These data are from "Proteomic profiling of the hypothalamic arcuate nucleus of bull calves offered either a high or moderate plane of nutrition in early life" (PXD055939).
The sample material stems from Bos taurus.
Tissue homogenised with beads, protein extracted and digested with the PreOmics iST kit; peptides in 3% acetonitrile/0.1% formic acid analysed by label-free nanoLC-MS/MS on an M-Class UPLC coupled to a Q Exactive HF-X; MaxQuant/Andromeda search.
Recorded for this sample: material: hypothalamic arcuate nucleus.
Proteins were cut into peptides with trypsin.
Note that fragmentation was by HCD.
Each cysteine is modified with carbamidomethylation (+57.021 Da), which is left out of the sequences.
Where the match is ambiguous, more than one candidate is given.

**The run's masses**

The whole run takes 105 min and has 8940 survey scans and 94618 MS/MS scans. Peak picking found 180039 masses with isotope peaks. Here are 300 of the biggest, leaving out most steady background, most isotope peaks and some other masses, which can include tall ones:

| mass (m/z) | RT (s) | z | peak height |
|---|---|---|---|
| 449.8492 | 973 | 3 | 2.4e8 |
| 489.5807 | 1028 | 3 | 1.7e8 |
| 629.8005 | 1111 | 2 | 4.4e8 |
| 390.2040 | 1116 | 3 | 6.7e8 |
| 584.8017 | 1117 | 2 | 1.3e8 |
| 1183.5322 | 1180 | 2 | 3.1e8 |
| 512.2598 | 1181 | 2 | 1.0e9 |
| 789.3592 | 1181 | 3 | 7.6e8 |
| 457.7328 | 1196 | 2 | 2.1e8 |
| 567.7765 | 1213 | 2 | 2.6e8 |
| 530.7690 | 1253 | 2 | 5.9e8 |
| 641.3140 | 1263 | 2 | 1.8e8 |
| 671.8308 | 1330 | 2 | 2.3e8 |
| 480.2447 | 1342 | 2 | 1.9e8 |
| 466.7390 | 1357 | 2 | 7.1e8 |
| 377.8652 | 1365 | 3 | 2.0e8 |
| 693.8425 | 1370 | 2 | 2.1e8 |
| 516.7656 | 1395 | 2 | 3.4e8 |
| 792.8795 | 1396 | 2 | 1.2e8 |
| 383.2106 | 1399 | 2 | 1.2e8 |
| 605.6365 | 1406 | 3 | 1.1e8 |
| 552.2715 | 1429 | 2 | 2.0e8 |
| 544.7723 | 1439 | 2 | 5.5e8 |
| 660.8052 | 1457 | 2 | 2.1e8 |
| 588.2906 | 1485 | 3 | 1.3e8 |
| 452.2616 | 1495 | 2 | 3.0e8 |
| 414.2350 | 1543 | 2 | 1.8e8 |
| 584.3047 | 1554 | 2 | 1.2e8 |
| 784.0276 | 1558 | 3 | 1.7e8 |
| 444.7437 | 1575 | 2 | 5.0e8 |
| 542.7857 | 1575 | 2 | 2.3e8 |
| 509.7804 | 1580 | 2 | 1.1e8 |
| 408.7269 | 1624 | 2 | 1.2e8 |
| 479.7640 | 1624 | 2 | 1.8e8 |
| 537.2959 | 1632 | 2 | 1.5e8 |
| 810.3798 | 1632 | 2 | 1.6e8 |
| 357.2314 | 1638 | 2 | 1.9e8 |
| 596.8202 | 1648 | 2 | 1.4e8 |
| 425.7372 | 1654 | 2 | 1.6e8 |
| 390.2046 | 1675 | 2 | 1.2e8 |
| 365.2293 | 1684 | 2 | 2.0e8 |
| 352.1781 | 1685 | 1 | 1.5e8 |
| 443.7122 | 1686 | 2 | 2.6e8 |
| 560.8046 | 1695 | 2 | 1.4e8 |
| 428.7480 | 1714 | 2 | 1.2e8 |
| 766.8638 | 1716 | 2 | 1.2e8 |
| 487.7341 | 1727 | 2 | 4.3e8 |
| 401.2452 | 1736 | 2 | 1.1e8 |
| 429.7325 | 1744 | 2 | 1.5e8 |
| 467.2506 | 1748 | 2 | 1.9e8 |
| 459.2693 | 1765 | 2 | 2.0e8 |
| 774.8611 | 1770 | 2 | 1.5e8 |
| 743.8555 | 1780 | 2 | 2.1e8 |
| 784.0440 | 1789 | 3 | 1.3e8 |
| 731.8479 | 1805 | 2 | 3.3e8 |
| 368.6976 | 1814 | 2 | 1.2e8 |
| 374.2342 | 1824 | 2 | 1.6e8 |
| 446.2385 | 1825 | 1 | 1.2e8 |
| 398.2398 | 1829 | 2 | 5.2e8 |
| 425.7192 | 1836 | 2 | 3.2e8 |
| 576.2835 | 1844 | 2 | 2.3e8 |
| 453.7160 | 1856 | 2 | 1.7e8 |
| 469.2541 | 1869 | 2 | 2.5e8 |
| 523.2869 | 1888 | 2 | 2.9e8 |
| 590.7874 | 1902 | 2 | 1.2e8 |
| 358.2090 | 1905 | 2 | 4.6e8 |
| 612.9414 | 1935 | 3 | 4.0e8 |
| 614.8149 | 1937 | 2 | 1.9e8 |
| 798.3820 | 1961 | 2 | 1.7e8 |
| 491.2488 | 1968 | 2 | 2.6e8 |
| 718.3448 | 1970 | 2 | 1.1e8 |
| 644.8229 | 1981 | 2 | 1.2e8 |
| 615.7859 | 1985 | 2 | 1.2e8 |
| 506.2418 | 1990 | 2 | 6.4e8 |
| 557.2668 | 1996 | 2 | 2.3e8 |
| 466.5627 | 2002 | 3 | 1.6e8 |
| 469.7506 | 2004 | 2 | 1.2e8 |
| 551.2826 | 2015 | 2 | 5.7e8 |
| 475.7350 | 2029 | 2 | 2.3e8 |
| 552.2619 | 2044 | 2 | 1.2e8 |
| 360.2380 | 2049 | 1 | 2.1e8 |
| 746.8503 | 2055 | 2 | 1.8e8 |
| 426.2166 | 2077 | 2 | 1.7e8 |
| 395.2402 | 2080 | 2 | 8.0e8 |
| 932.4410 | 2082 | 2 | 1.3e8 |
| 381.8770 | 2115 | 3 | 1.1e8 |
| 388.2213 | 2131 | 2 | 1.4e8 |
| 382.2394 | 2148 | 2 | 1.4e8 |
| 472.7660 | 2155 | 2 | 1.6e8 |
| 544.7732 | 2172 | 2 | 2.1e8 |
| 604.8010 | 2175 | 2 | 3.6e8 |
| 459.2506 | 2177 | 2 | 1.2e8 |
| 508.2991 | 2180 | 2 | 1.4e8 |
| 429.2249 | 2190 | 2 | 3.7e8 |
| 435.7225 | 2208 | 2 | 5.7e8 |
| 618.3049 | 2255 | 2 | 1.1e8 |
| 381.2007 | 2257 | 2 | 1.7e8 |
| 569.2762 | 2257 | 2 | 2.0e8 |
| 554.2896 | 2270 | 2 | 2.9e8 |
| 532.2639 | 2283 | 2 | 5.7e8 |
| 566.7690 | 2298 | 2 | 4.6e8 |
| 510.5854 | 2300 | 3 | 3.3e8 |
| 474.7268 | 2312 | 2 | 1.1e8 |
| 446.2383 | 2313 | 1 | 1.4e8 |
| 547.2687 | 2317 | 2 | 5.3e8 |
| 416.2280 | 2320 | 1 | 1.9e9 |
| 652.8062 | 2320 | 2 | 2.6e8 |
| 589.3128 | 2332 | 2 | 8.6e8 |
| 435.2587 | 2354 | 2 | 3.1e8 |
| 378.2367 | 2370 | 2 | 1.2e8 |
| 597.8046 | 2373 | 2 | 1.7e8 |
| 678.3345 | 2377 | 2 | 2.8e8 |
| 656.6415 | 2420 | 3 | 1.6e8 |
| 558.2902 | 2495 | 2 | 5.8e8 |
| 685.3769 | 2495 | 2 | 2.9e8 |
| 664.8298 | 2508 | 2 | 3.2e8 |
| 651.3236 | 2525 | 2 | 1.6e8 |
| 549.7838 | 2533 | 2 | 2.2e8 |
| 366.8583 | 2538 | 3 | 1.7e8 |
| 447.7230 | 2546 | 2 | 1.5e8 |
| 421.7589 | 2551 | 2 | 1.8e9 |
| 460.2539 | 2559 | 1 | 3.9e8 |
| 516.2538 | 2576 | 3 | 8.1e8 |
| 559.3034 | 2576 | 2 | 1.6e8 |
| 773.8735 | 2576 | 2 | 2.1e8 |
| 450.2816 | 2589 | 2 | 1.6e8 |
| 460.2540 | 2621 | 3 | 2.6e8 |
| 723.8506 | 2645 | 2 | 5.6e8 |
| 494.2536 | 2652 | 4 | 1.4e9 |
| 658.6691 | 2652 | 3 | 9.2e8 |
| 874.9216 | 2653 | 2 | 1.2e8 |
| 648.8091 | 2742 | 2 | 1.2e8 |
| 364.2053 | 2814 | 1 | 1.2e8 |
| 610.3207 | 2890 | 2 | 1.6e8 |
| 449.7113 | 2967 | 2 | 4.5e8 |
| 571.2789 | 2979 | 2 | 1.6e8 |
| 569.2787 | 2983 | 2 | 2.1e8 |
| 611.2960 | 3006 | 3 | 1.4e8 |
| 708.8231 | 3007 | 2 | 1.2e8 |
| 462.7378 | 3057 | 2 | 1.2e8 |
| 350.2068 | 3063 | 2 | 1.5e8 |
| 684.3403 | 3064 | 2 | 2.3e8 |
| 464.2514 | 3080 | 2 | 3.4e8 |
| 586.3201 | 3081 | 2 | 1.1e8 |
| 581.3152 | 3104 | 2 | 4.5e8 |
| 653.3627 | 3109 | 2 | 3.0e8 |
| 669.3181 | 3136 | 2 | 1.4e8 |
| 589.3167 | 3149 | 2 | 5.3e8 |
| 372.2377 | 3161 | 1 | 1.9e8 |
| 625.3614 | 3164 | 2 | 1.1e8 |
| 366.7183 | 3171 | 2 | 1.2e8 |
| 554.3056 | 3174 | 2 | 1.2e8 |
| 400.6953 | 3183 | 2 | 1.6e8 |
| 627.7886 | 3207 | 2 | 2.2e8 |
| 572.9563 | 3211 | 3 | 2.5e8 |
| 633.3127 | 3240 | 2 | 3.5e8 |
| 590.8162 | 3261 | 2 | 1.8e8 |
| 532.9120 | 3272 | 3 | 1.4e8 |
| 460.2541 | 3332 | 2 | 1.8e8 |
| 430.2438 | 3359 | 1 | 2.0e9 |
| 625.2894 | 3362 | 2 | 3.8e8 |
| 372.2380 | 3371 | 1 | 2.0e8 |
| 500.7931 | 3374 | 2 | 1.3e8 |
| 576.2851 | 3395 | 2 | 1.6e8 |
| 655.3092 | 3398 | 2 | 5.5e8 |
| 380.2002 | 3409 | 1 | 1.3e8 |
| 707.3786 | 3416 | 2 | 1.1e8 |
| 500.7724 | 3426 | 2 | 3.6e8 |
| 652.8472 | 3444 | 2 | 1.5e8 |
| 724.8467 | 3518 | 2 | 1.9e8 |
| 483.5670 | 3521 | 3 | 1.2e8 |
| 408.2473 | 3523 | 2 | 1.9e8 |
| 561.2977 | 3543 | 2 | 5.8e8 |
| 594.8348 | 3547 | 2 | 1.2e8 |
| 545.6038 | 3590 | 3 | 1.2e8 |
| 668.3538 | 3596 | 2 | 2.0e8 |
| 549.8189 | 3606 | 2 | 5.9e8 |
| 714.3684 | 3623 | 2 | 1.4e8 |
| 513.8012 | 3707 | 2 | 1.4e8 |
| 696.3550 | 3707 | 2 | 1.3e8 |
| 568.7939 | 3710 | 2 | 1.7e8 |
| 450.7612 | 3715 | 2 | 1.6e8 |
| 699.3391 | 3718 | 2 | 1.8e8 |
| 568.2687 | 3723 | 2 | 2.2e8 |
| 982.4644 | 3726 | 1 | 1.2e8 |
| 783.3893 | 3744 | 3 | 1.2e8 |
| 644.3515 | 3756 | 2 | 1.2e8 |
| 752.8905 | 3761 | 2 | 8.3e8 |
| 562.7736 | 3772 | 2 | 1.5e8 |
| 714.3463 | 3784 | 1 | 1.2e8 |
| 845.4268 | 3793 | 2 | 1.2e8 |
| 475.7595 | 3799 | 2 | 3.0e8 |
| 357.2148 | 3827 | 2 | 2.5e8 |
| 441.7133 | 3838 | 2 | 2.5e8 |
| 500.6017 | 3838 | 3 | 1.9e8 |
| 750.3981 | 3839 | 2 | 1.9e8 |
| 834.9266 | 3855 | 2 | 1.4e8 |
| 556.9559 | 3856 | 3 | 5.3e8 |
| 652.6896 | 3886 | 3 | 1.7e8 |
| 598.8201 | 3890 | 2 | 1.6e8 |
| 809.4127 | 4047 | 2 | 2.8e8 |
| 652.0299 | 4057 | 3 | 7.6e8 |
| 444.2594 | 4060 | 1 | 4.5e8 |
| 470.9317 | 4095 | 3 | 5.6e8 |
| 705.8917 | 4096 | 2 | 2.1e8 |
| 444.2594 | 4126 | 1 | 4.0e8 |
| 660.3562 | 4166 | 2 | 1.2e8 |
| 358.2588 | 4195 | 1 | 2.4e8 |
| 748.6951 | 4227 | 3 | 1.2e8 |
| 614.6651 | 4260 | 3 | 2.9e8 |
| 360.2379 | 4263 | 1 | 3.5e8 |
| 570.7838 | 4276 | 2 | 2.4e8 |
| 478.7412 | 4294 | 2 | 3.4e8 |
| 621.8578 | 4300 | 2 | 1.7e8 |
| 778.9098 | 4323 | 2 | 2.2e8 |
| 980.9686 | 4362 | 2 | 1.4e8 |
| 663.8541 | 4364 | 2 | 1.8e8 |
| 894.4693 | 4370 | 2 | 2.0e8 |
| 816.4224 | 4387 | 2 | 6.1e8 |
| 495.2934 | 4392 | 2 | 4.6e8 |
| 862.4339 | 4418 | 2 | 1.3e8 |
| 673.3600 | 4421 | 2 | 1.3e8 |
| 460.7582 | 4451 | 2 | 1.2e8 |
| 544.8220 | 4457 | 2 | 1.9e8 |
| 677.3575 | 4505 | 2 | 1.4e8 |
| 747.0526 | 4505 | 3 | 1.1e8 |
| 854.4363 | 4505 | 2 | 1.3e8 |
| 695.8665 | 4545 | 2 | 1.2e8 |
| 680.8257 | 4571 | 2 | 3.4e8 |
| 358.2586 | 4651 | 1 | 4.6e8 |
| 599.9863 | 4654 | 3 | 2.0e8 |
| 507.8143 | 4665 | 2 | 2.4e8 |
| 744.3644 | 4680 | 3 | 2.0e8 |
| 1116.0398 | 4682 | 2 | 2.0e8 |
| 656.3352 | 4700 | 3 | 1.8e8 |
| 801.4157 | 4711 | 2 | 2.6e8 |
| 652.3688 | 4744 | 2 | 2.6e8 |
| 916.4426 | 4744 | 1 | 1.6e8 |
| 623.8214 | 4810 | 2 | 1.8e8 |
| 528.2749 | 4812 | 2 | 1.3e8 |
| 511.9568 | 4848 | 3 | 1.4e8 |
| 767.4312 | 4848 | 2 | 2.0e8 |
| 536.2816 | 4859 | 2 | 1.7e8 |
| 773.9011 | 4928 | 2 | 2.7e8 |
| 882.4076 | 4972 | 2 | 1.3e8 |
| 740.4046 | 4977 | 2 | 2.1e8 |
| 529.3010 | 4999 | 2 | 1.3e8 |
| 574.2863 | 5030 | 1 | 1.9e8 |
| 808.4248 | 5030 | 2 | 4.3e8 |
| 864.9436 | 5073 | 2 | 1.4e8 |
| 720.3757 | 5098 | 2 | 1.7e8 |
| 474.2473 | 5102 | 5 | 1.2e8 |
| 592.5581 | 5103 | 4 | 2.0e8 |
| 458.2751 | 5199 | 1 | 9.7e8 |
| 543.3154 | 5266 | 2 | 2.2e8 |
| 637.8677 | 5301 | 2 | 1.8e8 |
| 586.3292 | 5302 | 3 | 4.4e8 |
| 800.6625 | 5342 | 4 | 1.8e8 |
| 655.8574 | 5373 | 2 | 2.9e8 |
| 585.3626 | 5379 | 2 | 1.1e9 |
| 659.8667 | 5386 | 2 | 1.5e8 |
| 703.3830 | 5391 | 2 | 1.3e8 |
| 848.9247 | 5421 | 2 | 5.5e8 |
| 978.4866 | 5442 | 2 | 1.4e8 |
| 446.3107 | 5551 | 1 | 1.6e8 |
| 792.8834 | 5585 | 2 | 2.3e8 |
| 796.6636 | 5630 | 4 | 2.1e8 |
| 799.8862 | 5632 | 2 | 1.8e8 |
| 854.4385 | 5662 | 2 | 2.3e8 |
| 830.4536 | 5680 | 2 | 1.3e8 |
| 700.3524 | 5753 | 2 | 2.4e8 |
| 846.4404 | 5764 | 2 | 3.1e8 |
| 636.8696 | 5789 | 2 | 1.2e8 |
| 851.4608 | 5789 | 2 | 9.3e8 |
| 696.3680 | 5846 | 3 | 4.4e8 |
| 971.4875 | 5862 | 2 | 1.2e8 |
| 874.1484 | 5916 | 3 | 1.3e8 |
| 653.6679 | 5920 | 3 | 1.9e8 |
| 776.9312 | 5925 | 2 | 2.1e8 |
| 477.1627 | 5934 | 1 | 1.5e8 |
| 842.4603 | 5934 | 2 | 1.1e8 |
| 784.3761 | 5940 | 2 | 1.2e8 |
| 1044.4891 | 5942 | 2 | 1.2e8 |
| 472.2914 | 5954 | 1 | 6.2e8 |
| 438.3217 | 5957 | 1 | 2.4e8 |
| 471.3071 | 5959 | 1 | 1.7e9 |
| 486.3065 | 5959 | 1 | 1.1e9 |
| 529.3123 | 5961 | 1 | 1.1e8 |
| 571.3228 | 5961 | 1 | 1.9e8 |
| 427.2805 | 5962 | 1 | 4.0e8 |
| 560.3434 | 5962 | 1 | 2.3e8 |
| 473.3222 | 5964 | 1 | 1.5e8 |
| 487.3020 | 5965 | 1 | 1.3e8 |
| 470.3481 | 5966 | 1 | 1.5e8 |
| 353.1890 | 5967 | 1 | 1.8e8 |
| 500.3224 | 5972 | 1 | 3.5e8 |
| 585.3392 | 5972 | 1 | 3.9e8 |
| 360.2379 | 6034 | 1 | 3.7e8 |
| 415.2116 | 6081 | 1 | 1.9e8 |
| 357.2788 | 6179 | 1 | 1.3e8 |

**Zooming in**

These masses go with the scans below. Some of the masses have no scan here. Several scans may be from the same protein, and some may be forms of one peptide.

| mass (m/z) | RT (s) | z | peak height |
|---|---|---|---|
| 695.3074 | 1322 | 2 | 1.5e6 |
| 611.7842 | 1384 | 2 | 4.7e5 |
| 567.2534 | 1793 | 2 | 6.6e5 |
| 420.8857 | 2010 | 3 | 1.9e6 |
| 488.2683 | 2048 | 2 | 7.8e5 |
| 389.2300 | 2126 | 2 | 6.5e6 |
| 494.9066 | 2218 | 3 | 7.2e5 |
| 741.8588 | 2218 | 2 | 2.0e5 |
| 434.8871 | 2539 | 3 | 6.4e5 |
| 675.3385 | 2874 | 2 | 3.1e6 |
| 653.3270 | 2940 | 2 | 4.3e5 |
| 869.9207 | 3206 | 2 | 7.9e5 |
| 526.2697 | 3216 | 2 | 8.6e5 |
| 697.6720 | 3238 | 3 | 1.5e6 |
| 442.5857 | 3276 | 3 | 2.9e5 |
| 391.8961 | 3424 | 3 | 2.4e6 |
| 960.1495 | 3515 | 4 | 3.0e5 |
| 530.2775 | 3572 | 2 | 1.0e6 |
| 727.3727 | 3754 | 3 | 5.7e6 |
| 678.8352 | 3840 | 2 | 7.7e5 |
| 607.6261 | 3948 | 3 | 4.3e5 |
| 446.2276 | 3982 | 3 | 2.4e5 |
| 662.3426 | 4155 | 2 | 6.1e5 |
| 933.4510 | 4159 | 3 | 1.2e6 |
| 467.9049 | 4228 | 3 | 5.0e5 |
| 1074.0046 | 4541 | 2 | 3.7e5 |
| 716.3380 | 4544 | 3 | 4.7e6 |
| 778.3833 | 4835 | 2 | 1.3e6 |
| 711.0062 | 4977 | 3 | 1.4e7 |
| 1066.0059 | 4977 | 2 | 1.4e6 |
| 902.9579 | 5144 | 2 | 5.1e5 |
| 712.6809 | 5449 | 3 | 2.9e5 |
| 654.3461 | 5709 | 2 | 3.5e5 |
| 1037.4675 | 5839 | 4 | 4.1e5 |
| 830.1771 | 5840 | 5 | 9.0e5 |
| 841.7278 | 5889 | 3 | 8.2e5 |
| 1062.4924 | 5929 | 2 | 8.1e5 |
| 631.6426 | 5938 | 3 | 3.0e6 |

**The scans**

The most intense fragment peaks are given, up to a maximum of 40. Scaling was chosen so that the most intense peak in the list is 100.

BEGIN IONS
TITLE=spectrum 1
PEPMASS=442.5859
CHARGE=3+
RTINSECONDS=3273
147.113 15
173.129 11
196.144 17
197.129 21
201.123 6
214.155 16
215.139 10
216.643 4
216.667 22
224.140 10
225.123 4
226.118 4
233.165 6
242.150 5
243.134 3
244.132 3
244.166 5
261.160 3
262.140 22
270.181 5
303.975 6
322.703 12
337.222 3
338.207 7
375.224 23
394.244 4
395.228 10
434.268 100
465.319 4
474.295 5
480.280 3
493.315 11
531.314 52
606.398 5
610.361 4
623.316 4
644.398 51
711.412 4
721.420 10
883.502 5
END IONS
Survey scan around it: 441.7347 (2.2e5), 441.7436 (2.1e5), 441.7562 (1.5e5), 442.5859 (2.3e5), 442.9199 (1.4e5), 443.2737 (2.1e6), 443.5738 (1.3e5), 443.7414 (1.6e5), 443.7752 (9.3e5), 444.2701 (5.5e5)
Peptide matches:
- LESIATTLVNHK 0.90
Labelled peaks:
  147.113 y1
  215.139 a2
  225.123 b2-H2O
  243.134 b2
  610.361 y5
  711.412 y6
  883.502 y8

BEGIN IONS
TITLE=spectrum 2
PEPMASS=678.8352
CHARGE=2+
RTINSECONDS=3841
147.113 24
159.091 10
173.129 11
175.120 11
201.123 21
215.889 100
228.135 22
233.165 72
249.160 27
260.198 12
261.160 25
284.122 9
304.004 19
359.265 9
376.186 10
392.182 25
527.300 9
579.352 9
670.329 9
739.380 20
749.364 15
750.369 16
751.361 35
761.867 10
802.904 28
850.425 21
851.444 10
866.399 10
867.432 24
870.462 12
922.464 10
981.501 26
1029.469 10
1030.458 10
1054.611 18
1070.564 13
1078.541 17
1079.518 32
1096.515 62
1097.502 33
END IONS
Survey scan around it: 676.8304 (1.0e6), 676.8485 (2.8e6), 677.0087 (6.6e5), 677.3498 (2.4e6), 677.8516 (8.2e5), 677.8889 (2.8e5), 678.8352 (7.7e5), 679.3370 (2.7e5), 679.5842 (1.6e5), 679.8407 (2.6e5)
Peptide matches:
- FLDNGACGYVLK 0.99
Labelled peaks:
  147.113 y1
  233.165 a2
  260.198 y2
  261.160 b2
  359.265 y3
  376.186 b3
  579.352 y5
  670.329 precursor-NH3 2+
  739.380 y6
  850.425 y8-NH3
  867.432 y8
  981.501 y9
  1096.515 y10

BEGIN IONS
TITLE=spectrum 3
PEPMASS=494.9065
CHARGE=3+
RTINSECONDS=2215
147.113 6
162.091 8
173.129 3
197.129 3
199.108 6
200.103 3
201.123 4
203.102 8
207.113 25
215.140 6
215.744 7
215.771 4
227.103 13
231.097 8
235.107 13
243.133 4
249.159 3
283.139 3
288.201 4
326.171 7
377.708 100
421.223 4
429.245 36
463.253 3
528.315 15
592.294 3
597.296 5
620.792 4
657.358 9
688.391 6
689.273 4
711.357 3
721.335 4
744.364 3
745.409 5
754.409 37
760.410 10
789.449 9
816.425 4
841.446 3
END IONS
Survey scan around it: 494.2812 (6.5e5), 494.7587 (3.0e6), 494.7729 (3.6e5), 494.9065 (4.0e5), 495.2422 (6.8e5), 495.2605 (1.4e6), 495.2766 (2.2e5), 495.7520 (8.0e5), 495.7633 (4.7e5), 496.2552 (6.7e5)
Peptide matches:
- EIDRTFEEATGSK 0.90
Labelled peaks:
  147.113 y1
  215.140 a2
  243.133 b2
  463.253 y5
  592.294 y6
  597.296 b5-H2O
  620.792 y11 2+
  721.335 y7
  744.364 b6-H2O
Likely interfering peptide: FSPEVPGQK (2+, m/z 494.76): b2 235.107, y4 429.245, y5 528.315, y6 657.358, y7 754.409

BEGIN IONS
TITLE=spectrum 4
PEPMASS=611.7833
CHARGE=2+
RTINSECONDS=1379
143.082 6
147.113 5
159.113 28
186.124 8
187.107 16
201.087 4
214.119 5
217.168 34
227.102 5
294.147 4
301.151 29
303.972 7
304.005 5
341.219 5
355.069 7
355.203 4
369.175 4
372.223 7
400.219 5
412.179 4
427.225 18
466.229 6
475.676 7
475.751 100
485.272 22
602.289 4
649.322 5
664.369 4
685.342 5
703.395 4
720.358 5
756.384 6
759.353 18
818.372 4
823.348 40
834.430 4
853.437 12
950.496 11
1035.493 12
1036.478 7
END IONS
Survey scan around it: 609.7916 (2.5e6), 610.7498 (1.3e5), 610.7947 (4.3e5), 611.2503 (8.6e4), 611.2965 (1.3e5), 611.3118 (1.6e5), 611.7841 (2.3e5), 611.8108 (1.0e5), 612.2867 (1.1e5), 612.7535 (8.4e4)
Peptide matches:
- SVNVPESSEM[Oxidation]K 0.99
Labelled peaks:
  147.113 y1
  159.113 a2
  187.107 b2
  294.147 y2
  301.151 b3
  372.223 a4
  400.219 b4
  412.179 y7 2+
  759.353 y7-CH4SO
  823.348 y7

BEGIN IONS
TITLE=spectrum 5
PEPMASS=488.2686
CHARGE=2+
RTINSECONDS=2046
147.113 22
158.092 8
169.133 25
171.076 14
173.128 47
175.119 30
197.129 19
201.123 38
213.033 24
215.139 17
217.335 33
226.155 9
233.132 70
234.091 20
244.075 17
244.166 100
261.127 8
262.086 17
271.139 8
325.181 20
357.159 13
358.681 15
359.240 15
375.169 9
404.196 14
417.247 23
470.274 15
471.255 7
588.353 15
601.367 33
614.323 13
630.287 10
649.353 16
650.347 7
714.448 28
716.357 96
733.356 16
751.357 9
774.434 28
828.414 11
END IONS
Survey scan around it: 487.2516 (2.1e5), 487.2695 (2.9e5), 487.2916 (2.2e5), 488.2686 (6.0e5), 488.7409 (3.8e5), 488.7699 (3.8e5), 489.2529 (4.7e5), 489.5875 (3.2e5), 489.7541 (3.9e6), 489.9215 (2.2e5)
Peptide matches:
- CTLLAAQAK 0.95
Labelled peaks:
  147.113 y1
  201.123 y2-NH3
  234.091 a2
  244.075 b2-H2O
  262.086 b2
  271.139 int. AAQ
  357.159 b3-H2O
  375.169 b3
  417.247 y4
  471.255 y5-NH3
  601.367 y6
  714.448 y7

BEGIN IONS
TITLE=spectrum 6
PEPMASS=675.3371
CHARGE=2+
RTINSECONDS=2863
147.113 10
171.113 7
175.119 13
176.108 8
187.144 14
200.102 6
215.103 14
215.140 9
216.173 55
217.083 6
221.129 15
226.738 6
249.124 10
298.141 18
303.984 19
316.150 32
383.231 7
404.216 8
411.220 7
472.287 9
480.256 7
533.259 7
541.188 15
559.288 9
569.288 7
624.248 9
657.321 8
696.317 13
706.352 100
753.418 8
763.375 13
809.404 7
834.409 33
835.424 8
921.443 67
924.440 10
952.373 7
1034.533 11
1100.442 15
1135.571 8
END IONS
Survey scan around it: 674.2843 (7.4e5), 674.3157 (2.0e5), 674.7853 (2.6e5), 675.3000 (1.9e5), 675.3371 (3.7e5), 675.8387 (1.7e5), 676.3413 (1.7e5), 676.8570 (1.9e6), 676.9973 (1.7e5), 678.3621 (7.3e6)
Peptide matches:
- VDTLSQPEAFSR 0.99
Labelled peaks:
  175.119 y1
  187.144 int. TL-CO
  215.103 b2
  215.140 int. TL
  217.083 int. DT
  298.141 b3-H2O
  316.150 b3
  411.220 b4-H2O
  480.256 y4
  559.288 y10-H2O 2+
  706.352 y6
  834.409 y7
  921.443 y8
  924.440 b9-NH3
  1034.533 y9
  1135.571 y10

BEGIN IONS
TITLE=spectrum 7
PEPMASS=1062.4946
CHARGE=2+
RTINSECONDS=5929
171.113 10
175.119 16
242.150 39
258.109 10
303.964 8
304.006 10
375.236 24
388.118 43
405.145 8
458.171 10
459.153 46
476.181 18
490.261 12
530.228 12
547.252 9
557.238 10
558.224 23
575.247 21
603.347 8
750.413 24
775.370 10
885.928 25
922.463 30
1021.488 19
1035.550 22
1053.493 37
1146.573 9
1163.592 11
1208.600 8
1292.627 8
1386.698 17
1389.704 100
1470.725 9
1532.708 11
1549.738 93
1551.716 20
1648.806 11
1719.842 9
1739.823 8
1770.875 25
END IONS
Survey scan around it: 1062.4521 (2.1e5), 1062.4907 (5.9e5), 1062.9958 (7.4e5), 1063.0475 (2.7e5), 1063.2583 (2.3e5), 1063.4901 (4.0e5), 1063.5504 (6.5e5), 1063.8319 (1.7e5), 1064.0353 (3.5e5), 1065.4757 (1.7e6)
Peptide matches:
- QEM[Oxidation]AVCPEQLGDFLDSLR 0.99
Labelled peaks:
  171.113 int. AV
  175.119 y1
  242.150 int. QL
  258.109 b2
  375.236 y3
  388.118 b3-NH3
  405.145 b3
  458.171 b4-H2O
  459.153 b4-NH3
  476.181 b4
  490.261 y4
  547.252 a5
  557.238 b5-H2O
  558.224 b5-NH3
  575.247 b5
  603.347 y5
  750.413 y6
  775.370 y13 2+
  922.463 y8
  1035.550 y9
  1053.493 precursor-H2O 2+
  1146.573 y10-NH3
  1389.704 y12
  1532.708 y13-NH3
  1549.738 y13
  1648.806 y14
  1719.842 y15

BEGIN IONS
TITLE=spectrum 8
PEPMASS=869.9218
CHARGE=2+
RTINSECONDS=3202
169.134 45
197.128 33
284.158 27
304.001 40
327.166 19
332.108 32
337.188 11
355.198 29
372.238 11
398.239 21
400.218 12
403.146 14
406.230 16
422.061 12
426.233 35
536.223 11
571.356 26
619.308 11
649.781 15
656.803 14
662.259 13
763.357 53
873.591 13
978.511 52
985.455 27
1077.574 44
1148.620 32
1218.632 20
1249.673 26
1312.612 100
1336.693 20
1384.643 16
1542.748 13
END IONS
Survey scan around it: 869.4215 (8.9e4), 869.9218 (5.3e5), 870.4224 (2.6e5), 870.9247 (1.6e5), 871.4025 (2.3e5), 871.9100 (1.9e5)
Peptide matches:
- DTDASTAVETVTAASATK 0.90
Labelled peaks:
  332.108 b3
  403.146 b4
  406.230 y4
  662.259 b7
  978.511 y10
  1077.574 y11
  1148.620 y12
  1249.673 y13
  1336.693 y14

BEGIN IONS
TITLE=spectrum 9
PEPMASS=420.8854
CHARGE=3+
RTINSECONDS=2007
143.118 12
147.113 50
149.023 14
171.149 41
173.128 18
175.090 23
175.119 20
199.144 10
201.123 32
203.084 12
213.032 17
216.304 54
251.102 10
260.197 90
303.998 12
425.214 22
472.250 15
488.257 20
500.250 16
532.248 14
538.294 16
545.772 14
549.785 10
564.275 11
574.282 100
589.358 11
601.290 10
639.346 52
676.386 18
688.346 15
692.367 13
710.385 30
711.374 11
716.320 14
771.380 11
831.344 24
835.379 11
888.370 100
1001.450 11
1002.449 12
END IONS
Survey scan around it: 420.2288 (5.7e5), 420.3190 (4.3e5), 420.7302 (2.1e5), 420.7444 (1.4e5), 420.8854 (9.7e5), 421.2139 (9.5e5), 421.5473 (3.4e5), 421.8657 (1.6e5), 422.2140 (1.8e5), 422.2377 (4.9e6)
Peptide matches:
- LGDDEVRTDLK 0.99
Labelled peaks:
  143.118 a2
  147.113 y1
  260.197 y2
  472.250 int. VRTD
  488.257 y8 2+
  545.772 y9 2+
  574.282 y10 2+
  1001.450 b9
  1002.449 b9 M+1

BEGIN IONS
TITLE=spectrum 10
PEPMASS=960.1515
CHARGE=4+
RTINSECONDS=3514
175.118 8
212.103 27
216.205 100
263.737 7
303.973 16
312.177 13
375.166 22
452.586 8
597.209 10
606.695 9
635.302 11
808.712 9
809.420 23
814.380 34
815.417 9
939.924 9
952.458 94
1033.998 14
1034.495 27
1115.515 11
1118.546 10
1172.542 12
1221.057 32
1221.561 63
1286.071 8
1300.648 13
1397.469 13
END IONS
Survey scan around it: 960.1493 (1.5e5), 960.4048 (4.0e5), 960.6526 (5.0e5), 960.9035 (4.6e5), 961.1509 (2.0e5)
Peptide matches:
- DGPM[Oxidation]CM[Oxidation]MDNQGGAPNYYPNSFSAPEHQPSALEHR 0.30
- DGPM[Oxidation]CMM[Oxidation]DNQGGAPNYYPNSFSAPEHQPSALEHR 0.30
- DGPMCM[Oxidation]M[Oxidation]DNQGGAPNYYPNSFSAPEHQPSALEHR 0.30
Labelled peaks for the first candidate:
  175.118 y1
  212.103 int. PN
  312.177 y2
  375.166 int. PNY
  635.302 y17 3+
  809.420 y7
  814.380 y21 3+
  952.458 y17 2+
  1033.998 y18 2+
  1034.495 y18 2+ M+1
  1115.515 y19 2+
  1172.542 y20 2+
  1221.057 y21 2+
  1221.561 y21 2+ M+1
  1300.648 y11
  1397.469 b13

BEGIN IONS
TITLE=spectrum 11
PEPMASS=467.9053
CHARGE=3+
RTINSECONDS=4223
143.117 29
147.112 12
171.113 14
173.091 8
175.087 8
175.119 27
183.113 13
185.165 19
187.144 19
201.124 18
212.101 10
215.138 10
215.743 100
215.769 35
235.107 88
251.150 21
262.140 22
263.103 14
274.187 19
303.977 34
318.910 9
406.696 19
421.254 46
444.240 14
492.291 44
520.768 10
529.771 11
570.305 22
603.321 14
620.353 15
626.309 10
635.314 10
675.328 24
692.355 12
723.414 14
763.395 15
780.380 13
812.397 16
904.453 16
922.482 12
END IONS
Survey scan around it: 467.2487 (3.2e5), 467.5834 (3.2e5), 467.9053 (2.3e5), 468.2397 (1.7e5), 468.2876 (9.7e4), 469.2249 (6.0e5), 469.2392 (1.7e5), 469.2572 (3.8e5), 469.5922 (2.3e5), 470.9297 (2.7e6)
Peptide matches:
- DFLTLHGLQDDK 0.90
Labelled peaks:
  147.112 y1
  235.107 a2
  262.140 y2
  263.103 b2
  406.696 y7 2+
  421.254 int. LHGL
  570.305 y10 2+
  675.328 y6
  812.397 y7

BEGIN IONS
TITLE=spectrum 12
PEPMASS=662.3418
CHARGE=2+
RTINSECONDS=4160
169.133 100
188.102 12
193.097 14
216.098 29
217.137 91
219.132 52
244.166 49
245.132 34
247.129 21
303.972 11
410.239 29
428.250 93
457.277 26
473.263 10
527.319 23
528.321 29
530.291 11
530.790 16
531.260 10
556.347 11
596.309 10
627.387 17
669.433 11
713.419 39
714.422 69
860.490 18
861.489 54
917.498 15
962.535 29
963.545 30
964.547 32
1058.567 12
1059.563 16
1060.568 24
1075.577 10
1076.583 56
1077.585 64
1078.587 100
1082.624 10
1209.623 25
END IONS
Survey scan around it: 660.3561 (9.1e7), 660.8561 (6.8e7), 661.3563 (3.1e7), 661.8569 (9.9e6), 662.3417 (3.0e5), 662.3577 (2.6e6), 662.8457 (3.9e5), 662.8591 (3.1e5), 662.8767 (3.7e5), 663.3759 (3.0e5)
Peptide matches:
- GYSVEEVSNLVK 0.55
- NMLFSGTNIAAGK 0.05
Labelled peaks for the first candidate:
  193.097 a2
  917.498 y8

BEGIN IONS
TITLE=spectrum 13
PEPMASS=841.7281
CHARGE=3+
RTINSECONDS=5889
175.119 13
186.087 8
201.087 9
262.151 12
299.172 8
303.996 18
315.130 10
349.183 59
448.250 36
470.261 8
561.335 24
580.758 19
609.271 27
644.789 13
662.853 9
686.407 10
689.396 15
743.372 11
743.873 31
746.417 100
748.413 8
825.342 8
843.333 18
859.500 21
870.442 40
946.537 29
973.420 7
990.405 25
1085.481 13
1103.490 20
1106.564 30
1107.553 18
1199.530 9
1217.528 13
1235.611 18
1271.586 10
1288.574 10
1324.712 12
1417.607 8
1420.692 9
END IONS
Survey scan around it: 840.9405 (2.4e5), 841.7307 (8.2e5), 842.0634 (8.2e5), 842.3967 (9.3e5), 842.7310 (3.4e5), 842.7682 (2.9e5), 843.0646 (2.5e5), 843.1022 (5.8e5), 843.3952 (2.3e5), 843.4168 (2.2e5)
Peptide matches:
- TPELGDDDFLGGAECSLGQIVSSR 0.99
Labelled peaks:
  175.119 y1
  186.087 int. GQ
  201.087 int. AE
  262.151 y2
  299.172 int. LGQ
  315.130 int. GGAE
  349.183 y3
  448.250 y4
  561.335 y5
  689.396 y6
  746.417 y7
  843.333 b8
  859.500 y8
  946.537 y9
  990.405 b9
  1085.481 b10-H2O
  1103.490 b10
  1106.564 y10
  1199.530 b12-H2O
  1217.528 b12
  1235.611 y11
  1288.574 b13
  1417.607 b14
  1420.692 y14

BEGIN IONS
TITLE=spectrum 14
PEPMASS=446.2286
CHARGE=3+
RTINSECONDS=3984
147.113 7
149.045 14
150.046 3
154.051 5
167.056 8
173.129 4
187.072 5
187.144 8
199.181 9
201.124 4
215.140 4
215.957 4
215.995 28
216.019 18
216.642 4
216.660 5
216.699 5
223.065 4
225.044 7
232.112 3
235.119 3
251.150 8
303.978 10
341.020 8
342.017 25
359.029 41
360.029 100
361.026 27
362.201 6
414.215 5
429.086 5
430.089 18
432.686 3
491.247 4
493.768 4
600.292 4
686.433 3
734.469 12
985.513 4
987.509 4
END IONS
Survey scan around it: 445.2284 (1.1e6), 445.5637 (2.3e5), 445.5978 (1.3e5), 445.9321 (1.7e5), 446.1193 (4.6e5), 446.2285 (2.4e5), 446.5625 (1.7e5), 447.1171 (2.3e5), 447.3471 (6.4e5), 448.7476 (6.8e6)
Peptide matches:
- LHYWFVESQK 0.90
Labelled peaks:
  147.113 y1
  251.150 b2
  362.201 y3
  414.215 b3
  491.247 y4
  600.292 b4

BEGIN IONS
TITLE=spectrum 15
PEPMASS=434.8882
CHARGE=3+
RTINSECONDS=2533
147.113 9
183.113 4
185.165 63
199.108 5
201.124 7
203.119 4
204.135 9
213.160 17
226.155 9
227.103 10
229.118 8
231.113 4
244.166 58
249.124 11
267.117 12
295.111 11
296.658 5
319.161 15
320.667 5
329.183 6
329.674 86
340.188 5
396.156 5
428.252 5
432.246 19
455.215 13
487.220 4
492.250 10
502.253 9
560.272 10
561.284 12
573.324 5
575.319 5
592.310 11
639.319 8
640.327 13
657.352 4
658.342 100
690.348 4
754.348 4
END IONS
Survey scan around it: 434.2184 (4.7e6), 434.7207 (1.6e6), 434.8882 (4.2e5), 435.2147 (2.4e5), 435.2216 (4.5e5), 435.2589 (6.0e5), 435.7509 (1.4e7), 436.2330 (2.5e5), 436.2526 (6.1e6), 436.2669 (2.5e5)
Peptide matches:
- LADPERDMSLR 0.60
Labelled peaks:
  502.253 y8 2+

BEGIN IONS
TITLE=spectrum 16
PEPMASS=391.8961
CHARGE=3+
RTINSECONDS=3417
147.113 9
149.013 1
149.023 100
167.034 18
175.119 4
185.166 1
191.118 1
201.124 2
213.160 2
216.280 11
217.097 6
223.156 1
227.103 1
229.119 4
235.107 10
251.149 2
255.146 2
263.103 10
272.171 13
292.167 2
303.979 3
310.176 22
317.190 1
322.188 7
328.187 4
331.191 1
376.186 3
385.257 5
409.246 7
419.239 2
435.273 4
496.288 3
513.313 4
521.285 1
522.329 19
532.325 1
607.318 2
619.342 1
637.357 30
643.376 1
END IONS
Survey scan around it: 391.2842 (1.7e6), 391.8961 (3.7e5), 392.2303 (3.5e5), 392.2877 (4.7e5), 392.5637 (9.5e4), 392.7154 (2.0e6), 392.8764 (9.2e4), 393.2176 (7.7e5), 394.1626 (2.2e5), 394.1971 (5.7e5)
Peptide matches:
- ALHIPEQLPR 0.90
Labelled peaks:
  175.119 y1
  255.146 y2-NH3
  272.171 y2
  322.188 b3
  331.191 b6 2+
  385.257 y3
  435.273 b4
  496.288 y4-NH3
  513.313 y4
  532.325 b5

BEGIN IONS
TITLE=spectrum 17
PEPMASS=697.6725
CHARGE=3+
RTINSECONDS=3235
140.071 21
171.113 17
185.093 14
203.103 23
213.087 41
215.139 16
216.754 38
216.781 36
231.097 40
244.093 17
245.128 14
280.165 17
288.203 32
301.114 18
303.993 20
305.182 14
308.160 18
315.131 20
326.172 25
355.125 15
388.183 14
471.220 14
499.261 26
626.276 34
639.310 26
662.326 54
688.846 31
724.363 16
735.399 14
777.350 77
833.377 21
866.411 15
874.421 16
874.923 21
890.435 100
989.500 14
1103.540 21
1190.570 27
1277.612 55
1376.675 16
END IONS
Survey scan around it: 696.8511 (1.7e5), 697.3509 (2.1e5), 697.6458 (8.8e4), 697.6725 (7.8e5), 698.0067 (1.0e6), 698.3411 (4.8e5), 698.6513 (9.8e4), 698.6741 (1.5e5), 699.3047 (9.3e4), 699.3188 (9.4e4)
Peptide matches:
- ETLGNEAVSSNVIDYGHASK 0.99
Labelled peaks:
  171.113 int. LG
  203.103 a2
  213.087 b2-H2O
  215.139 int. TL
  231.097 b2
  244.093 int. NE
  301.114 int. GNE
  305.182 y3
  315.131 int. NEA
  326.172 b3-H2O
  388.183 int. VSSN
  499.261 y5
  626.276 b6-H2O
  639.310 y12 2+
  662.326 y6
  688.846 y13 2+
  724.363 y14 2+
  777.350 y7
  874.421 y17 2+
  874.923 y17 2+ M+1
  890.435 y8
  989.500 y9
  1103.540 y10
  1190.570 y11
  1277.612 y12
  1376.675 y13

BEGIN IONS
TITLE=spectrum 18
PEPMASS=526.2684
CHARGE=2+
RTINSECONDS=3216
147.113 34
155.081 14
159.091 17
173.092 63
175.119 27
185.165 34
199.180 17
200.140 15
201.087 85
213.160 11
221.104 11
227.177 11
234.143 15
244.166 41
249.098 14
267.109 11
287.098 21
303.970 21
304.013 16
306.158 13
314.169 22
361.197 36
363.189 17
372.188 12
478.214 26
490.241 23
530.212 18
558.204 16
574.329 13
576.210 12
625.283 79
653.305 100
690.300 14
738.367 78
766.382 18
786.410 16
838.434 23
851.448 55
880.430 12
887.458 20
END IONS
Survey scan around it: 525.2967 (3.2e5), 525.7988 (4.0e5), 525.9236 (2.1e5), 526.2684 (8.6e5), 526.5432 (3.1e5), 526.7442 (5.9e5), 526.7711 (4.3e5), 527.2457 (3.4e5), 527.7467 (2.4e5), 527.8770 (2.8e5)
Peptide matches:
- AEILFDESK 0.99
Labelled peaks:
  147.113 y1
  173.092 a2
  199.180 int. IL-CO
  201.087 b2
  227.177 int. IL
  234.143 y2
  314.169 b3
  363.189 y3
  478.214 y4
  574.329 b5
  625.283 y5
  738.367 y6
  851.448 y7

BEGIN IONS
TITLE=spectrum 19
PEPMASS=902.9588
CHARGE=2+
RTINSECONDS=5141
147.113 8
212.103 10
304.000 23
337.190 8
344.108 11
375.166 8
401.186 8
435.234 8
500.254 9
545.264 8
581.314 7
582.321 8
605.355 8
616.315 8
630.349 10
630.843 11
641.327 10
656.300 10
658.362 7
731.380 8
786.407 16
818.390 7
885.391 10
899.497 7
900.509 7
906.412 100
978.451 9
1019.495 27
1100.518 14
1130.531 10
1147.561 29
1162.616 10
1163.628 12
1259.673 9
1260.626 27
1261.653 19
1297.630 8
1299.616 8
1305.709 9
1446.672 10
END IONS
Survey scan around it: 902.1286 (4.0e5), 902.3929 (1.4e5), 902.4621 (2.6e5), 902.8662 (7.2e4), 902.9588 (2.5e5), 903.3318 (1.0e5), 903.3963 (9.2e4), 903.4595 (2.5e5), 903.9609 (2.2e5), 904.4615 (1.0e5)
Peptide matches:
- LGPNYLQIPVN[Deamidated]CPYR 0.85
Labelled peaks:
  212.103 int. PN
  375.166 int. PNY
  435.234 y3
  545.264 b5
  641.327 b6-NH3
  658.362 b6
  786.407 b7
  899.497 b8
  906.412 y7
  1019.495 y8
  1130.531 y9-NH3
  1147.561 y9
  1260.626 y10

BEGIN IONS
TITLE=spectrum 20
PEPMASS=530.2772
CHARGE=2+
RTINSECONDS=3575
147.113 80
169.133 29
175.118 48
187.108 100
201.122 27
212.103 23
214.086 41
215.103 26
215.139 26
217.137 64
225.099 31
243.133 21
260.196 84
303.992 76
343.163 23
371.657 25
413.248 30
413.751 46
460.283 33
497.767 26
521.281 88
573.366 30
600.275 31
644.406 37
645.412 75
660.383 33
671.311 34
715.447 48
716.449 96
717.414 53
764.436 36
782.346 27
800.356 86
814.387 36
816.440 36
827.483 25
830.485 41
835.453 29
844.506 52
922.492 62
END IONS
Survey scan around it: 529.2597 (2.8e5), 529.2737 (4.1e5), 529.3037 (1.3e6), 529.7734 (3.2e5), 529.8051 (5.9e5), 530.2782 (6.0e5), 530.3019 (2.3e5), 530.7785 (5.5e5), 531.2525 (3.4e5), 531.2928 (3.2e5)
Peptide matches:
- HSDFLAELK 0.99
Labelled peaks:
  147.113 y1
  225.099 b2
  260.196 y2
  460.283 y4
  521.281 precursor-H2O 2+
  573.366 y5
  600.275 b5
  671.311 b6
  782.346 b7-H2O
  800.356 b7
  835.453 y7
  922.492 y8

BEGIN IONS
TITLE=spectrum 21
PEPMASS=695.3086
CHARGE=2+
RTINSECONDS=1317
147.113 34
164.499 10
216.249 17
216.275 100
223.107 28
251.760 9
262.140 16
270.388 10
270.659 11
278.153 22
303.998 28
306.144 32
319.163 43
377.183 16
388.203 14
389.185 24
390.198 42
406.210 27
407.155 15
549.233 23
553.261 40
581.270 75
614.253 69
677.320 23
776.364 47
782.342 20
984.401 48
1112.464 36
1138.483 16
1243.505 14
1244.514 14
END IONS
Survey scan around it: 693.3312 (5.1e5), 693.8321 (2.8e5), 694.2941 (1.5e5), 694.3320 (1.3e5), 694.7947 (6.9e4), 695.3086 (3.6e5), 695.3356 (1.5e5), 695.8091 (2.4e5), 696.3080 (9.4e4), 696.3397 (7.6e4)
Peptide matches:
- [Acetyl]-ADNRDPASDQMK 0.99
Labelled peaks:
  147.113 y1
  278.153 y2
  388.203 y3-H2O
  389.185 y3-NH3
  406.210 y3
  581.270 y10 2+
  614.253 b5
  776.364 y7
  782.342 b7
  984.401 b9
  1112.464 b10
  1243.505 b11
  1244.514 b11 M+1

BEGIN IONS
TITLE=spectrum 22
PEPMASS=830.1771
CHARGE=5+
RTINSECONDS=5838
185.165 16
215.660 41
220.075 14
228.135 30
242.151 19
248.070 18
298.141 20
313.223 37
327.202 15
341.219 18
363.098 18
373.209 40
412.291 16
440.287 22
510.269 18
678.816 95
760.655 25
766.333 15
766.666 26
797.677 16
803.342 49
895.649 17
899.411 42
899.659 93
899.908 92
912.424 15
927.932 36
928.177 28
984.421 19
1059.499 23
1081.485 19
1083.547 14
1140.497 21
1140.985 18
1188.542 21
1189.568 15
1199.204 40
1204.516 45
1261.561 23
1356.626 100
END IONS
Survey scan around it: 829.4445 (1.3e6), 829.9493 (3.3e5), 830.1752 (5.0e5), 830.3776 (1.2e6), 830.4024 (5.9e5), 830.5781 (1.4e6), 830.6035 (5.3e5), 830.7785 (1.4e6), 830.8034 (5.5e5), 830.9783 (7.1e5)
Peptide matches:
- CSDYDSDGSHDLIGTFHTSLAQLQAAPAEFECIHPEK 0.90
Labelled peaks:
  220.075 a2
  242.151 int. QL
  248.070 b2
  298.141 int. PAE
  363.098 b3
  373.209 y3
  510.269 y4
  678.816 y11 2+
  760.655 b21 3+
  803.342 b22 3+
  912.424 y7
  1059.499 y8
  1188.542 y9
  1204.516 b22 2+
  1356.626 y11

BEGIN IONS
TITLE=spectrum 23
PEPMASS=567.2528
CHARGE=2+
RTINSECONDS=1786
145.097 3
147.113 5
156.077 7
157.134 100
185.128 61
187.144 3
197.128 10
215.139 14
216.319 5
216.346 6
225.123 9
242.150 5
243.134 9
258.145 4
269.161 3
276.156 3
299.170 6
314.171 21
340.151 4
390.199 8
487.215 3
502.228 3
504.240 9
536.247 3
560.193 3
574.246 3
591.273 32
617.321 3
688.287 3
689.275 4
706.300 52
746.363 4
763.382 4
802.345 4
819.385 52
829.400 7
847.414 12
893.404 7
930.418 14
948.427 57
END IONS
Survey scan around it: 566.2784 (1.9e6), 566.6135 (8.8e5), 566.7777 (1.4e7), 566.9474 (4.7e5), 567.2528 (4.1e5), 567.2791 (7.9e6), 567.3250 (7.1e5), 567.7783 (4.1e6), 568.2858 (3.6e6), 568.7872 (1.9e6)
Peptide matches:
- EPFEEEPEK 0.90
Labelled peaks:
  147.113 y1
  258.145 y2-H2O
  276.156 y2

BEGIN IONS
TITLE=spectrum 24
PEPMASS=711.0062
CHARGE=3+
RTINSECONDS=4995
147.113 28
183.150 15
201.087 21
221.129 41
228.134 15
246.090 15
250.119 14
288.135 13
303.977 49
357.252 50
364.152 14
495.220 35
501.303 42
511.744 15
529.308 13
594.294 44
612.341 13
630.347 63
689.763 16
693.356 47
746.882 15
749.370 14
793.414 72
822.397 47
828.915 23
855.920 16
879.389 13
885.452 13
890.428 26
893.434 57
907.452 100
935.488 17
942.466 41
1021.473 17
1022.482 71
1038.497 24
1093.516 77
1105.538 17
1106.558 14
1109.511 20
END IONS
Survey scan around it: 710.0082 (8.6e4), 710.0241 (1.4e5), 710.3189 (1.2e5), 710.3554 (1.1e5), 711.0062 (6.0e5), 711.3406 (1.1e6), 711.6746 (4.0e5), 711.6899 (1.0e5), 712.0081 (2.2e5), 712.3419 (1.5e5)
Peptide matches:
- DELHVVEAEAMNYEGSPIK 0.99
Labelled peaks:
  147.113 y1
  201.087 int. EA
  246.090 int. MN
  357.252 y3
  495.220 b4
  501.303 y5
  511.744 b9 2+
  594.294 b5
  612.341 y6-H2O
  630.347 y6
  693.356 b6
  793.414 y7
  822.397 b7
  890.428 y8-NH3
  893.434 b8
  907.452 y8
  1021.473 y9-NH3
  1022.482 b9
  1038.497 y9
  1093.516 b10

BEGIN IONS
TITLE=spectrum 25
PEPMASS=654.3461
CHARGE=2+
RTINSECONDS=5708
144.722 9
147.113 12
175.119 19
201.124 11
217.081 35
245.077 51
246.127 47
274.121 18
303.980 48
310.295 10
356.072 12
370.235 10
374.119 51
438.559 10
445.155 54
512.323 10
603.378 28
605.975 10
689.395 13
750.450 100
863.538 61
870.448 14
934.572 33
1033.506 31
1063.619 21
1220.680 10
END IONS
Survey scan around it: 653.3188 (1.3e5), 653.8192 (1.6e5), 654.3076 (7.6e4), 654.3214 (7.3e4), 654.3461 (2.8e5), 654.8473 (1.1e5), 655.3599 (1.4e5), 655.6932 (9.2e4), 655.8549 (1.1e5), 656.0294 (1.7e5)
Peptide matches:
- DEEAIFTTLIR 0.99
Labelled peaks:
  175.119 y1
  217.081 a2
  245.077 b2
  374.119 b3
  445.155 b4
  603.378 y5
  750.450 y6
  863.538 y7
  934.572 y8
  1063.619 y9

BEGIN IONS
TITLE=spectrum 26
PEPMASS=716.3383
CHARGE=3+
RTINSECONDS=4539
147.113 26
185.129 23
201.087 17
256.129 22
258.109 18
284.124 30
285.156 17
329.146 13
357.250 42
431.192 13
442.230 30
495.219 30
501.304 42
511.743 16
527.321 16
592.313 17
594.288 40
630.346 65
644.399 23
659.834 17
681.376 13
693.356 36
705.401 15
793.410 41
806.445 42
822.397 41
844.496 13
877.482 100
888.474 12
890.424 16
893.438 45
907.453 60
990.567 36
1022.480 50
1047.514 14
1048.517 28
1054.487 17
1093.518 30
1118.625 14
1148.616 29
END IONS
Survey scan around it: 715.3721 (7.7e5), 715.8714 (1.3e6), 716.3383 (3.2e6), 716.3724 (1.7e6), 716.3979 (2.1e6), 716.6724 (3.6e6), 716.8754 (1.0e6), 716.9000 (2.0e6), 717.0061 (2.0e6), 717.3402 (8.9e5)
Compared with scan 24, the neutral mass is about 16.00 Da heavier. Recurring here: scan 24's b9 2+, b10, y1, y3, y5, y6, y7 and y8. Moved by the same mass: that scan's y9 to 1054.487.
Peptide matches:
- DELHVVEAEAM[Oxidation]NYEGSPIK 0.99
Labelled peaks:
  147.113 y1
  201.087 int. EA
  357.250 y3
  495.219 b4
  501.304 y5
  511.743 b9 2+
  594.288 b5
  630.346 y6
  693.356 b6
  793.410 y7
  822.397 b7
  890.424 y8-NH3
  893.438 b8
  907.453 y8
  1022.480 b9
  1054.487 y9
  1093.518 b10
Likely interfering peptide: LAEQIATLCATLK (2+, m/z 716.40): b2 185.129, b4 442.230, y5 592.313, y6 705.401, y7 806.445, y8 877.482, y9 990.567, y10 1118.625

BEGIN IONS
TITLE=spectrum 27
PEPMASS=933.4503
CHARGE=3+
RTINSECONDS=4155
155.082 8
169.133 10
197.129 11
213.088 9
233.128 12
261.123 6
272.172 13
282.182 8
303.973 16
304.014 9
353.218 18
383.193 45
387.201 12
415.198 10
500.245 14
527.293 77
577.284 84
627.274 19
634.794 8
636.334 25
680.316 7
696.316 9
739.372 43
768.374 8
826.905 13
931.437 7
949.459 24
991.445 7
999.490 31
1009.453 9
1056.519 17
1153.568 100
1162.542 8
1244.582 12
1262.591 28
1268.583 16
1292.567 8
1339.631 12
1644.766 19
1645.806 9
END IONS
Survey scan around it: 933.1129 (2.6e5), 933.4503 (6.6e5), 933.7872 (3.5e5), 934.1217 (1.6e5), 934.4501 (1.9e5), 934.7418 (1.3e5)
Peptide matches:
- APLAPDAPDTPDTPVADPGPYPDPASPR picked at isotope +1 0.90
Labelled peaks:
  155.082 int. PG
  169.133 int. PV-CO
  197.129 int. PV
  213.088 int. PD
  233.128 int. PY-CO
  261.123 int. PY
  272.172 y2
  282.182 b3
  353.218 b4
  383.193 int. PVAD
  415.198 int. PGPY
  500.245 y9 2+
  527.293 y5
  577.284 y11 2+
  627.274 int. PGPYPD
  634.794 y12 2+
  636.334 b7
  739.372 y7
  768.374 y15 2+
  931.437 b10-H2O
  949.459 b10
  999.490 y9
  1056.519 y10
  1153.568 y11
  1244.582 b13-H2O
  1262.591 b13
  1268.583 y12
  1339.631 y13
  1644.766 b17

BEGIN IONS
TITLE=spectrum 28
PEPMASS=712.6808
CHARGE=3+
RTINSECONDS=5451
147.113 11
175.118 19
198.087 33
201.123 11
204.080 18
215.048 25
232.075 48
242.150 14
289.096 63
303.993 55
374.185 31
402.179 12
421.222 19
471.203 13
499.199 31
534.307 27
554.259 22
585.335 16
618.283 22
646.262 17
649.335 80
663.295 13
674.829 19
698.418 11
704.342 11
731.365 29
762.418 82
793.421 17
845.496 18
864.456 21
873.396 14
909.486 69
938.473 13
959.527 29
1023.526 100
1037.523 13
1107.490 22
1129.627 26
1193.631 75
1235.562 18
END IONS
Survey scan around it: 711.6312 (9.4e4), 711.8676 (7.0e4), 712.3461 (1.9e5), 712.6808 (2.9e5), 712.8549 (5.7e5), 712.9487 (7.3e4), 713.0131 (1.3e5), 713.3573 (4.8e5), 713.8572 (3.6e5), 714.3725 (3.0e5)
Peptide matches:
- DGSSDLVLIGAPHFYEQMR picked at isotope +1 0.90
Labelled peaks:
  175.118 y1
  554.259 y8 2+
  618.283 y10 2+
  674.829 y11 2+
  731.365 y12 2+
  873.396 y6
  938.473 y16 2+
  1107.490 y8
  1235.562 y10

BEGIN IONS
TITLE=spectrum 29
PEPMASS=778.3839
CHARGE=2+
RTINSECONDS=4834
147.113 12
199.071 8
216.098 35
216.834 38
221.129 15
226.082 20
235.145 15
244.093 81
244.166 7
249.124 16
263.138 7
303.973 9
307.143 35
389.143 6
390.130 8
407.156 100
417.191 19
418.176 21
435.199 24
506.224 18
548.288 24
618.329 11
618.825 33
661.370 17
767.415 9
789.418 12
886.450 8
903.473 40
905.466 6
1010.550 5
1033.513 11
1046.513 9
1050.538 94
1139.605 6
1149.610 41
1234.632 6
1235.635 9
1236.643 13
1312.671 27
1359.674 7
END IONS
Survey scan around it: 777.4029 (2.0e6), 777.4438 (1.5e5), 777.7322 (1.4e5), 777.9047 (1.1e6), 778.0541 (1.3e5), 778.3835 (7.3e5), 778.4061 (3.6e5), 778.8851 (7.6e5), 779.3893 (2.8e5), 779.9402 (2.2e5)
Peptide matches:
- NEYVFNQLLQCK 0.99
Labelled peaks:
  147.113 y1
  216.098 a2
  226.082 b2-H2O
  235.145 int. YV-CO
  244.093 b2
  263.138 int. YV
  307.143 y2
  389.143 b3-H2O
  390.130 b3-NH3
  407.156 b3
  417.191 y3-H2O
  418.176 y3-NH3
  435.199 y3
  506.224 b4
  548.288 y4
  661.370 y5
  886.450 y7-NH3
  903.473 y7
  1033.513 y8-NH3
  1050.538 y8
  1149.610 y9
  1312.671 y10

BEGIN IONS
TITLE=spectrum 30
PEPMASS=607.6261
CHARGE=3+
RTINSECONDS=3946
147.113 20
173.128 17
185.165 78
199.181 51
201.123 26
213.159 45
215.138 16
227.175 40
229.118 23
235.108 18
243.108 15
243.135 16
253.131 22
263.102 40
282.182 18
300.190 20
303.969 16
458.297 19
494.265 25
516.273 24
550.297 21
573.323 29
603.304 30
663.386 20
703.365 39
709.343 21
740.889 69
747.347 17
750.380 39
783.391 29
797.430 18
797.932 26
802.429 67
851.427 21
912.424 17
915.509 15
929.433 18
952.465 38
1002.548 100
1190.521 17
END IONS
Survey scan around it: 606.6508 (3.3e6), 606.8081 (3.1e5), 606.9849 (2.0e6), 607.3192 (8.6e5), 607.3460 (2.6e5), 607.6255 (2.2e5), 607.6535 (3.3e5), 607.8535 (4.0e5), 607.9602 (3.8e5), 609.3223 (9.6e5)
Peptide matches:
- IDVGFVYDEPGHAVM[Oxidation]R 0.90
Labelled peaks:
  201.123 a2
  229.118 b2
  300.190 a3
  747.347 y13 2+
  783.391 y7
  912.424 y8
  1190.521 y10

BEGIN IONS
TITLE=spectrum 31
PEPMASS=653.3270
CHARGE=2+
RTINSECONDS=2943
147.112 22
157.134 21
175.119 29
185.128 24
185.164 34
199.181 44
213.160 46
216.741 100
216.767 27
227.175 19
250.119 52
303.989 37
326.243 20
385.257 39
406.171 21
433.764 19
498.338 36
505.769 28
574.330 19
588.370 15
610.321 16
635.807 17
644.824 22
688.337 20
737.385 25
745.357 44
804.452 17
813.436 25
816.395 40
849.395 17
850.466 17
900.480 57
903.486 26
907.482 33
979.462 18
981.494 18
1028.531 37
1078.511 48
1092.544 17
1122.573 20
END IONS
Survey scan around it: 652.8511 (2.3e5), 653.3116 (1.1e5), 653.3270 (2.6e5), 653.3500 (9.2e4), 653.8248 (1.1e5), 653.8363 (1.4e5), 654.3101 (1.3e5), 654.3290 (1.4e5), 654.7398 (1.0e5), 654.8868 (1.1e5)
Peptide matches:
- NYQSEADIPIR 0.99
Labelled peaks:
  175.119 y1
  250.119 a2
  385.257 y3
  406.171 b3
  498.338 y4
  505.769 y9-H2O 2+
  644.824 precursor-NH3 2+
  813.436 y7
  900.480 y8
  1028.531 y9
Likely interfering peptide: SPNTGLYANLEK (2+, m/z 653.84): y1 147.112, y6 737.385, y7 850.466, y8 907.482, y10 1122.573

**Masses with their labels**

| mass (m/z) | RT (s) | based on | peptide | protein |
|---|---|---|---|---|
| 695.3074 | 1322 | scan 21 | [Acetyl]-ADNRDPASDQMK | CAT |
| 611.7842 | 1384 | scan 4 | SVNVPESSEM[Oxidation]K | ZNF638 |
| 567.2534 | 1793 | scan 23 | EPFEEEPEK | ZNF638 |
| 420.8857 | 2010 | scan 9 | LGDDEVRTDLK | CAPRIN1 |
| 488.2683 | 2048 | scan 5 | CTLLAAQAK | ANKFY1 |
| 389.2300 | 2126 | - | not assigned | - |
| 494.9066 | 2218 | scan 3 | EIDRTFEEATGSK | PLCD1 |
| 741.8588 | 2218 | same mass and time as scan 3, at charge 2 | EIDRTFEEATGSK | PLCD1 |
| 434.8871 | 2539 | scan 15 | LADPERDMSLR (uncertain) | CAPRIN1, if the peptide is right |
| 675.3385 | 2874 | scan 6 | VDTLSQPEAFSR | NECAB2 |
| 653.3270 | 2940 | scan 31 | NYQSEADIPIR | ZNF638 |
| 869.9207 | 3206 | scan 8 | DTDASTAVETVTAASATK | ZNF638 |
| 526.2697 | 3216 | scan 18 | AEILFDESK | ITGAM |
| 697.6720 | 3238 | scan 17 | ETLGNEAVSSNVIDYGHASK | ZNF638 |
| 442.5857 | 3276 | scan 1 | LESIATTLVNHK | ANKFY1 |
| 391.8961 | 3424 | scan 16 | ALHIPEQLPR | CTSA |
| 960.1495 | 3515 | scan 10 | DGPM[Oxidation]CM[Oxidation]MDNQGGAPNYYPNSFSAPEHQPSALEHR (site uncertain) | CAT |
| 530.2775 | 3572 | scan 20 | HSDFLAELK | ITGAM |
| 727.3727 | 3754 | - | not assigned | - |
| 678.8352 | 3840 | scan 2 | FLDNGACGYVLK | PLCD1 |
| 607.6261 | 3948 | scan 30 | IDVGFVYDEPGHAVM[Oxidation]R | MYOF |
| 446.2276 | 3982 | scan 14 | LHYWFVESQK | CTSA |
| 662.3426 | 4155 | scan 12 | GYSVEEVSNLVK (uncertain) | ZNF638, if the peptide is right |
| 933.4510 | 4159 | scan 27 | APLAPDAPDTPDTPVADPGPYPDPASPR picked at isotope +1 | NECAB2 |
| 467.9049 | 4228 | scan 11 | DFLTLHGLQDDK | PLCD1 |
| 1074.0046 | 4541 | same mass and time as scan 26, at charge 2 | DELHVVEAEAM[Oxidation]NYEGSPIK | NPM1 |
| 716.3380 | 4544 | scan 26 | DELHVVEAEAM[Oxidation]NYEGSPIK | NPM1 |
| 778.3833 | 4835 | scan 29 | NEYVFNQLLQCK | ANKFY1 |
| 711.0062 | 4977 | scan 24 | DELHVVEAEAMNYEGSPIK | NPM1 |
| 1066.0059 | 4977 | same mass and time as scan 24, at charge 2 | DELHVVEAEAMNYEGSPIK | NPM1 |
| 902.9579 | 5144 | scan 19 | LGPNYLQIPVN[Deamidated]CPYR | CAT |
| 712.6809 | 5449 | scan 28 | DGSSDLVLIGAPHFYEQMR picked at isotope +1 | ITGAM |
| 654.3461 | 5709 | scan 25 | DEEAIFTTLIR | ZNF638 |
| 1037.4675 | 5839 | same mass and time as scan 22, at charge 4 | CSDYDSDGSHDLIGTFHTSLAQLQAAPAEFECIHPEK | CPNE1 |
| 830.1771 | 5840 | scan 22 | CSDYDSDGSHDLIGTFHTSLAQLQAAPAEFECIHPEK | CPNE1 |
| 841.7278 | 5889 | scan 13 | TPELGDDDFLGGAECSLGQIVSSR | CPNE1 |
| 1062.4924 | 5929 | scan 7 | QEM[Oxidation]AVCPEQLGDFLDSLR | NECAB2 |
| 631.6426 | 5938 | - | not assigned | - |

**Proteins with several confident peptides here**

- Scans 1, 5 and 29: 3 peptides of Rabankyrin-5 (ANKFY1, A0A3Q1MD15). These scans cover residues 57-65, 291-302 and 402-413 of its 1193 residues.
- Scans 2, 3 and 11: 3 peptides of 1-phosphatidylinositol 4,5-bisphosphate phosphodiesterase delta-1 (PLCD1, P10895). These scans cover residues 6-17, 213-225 and 593-604 of its 756 residues.
- Scans 4, 8, 17, 23, 25 and 31: 6 peptides of Zinc finger protein 638 (ZNF638, A0AAA9TB71). These scans cover residues 337-356, 511-521, 914-931, 995-1005, 1121-1131 and 1281-1289 of its 2108 residues. Scan 12 may belong here too.
- Scans 6, 7 and 27: 3 peptides of N-terminal EF-hand calcium-binding protein 2 (NECAB2, A0AAA9SP09). These scans cover residues 43-70, 301-318 and 373-384 of its 397 residues.
- Scans 10, 19 and 21: 3 peptides of Catalase (CAT, P00432). These scans cover residues 2-13, 366-380 and 389-422 of its 527 residues.
- Scans 13 and 22: 2 peptides of Copine-1 (CPNE1, Q08DB4). These scans cover residues 85-108 and 212-248 of its 537 residues.
- Scans 14 and 16: 2 peptides of Lysosomal protective protein (CTSA, Q3MI05). These scans cover residues 61-70 and 348-357 of its 479 residues.
- Scans 18, 20 and 28: 3 peptides of Integrin subunit alpha M (ITGAM, A0AAA9TSI5). These scans cover residues 469-487, 1007-1015 and 1070-1078 of its 1152 residues.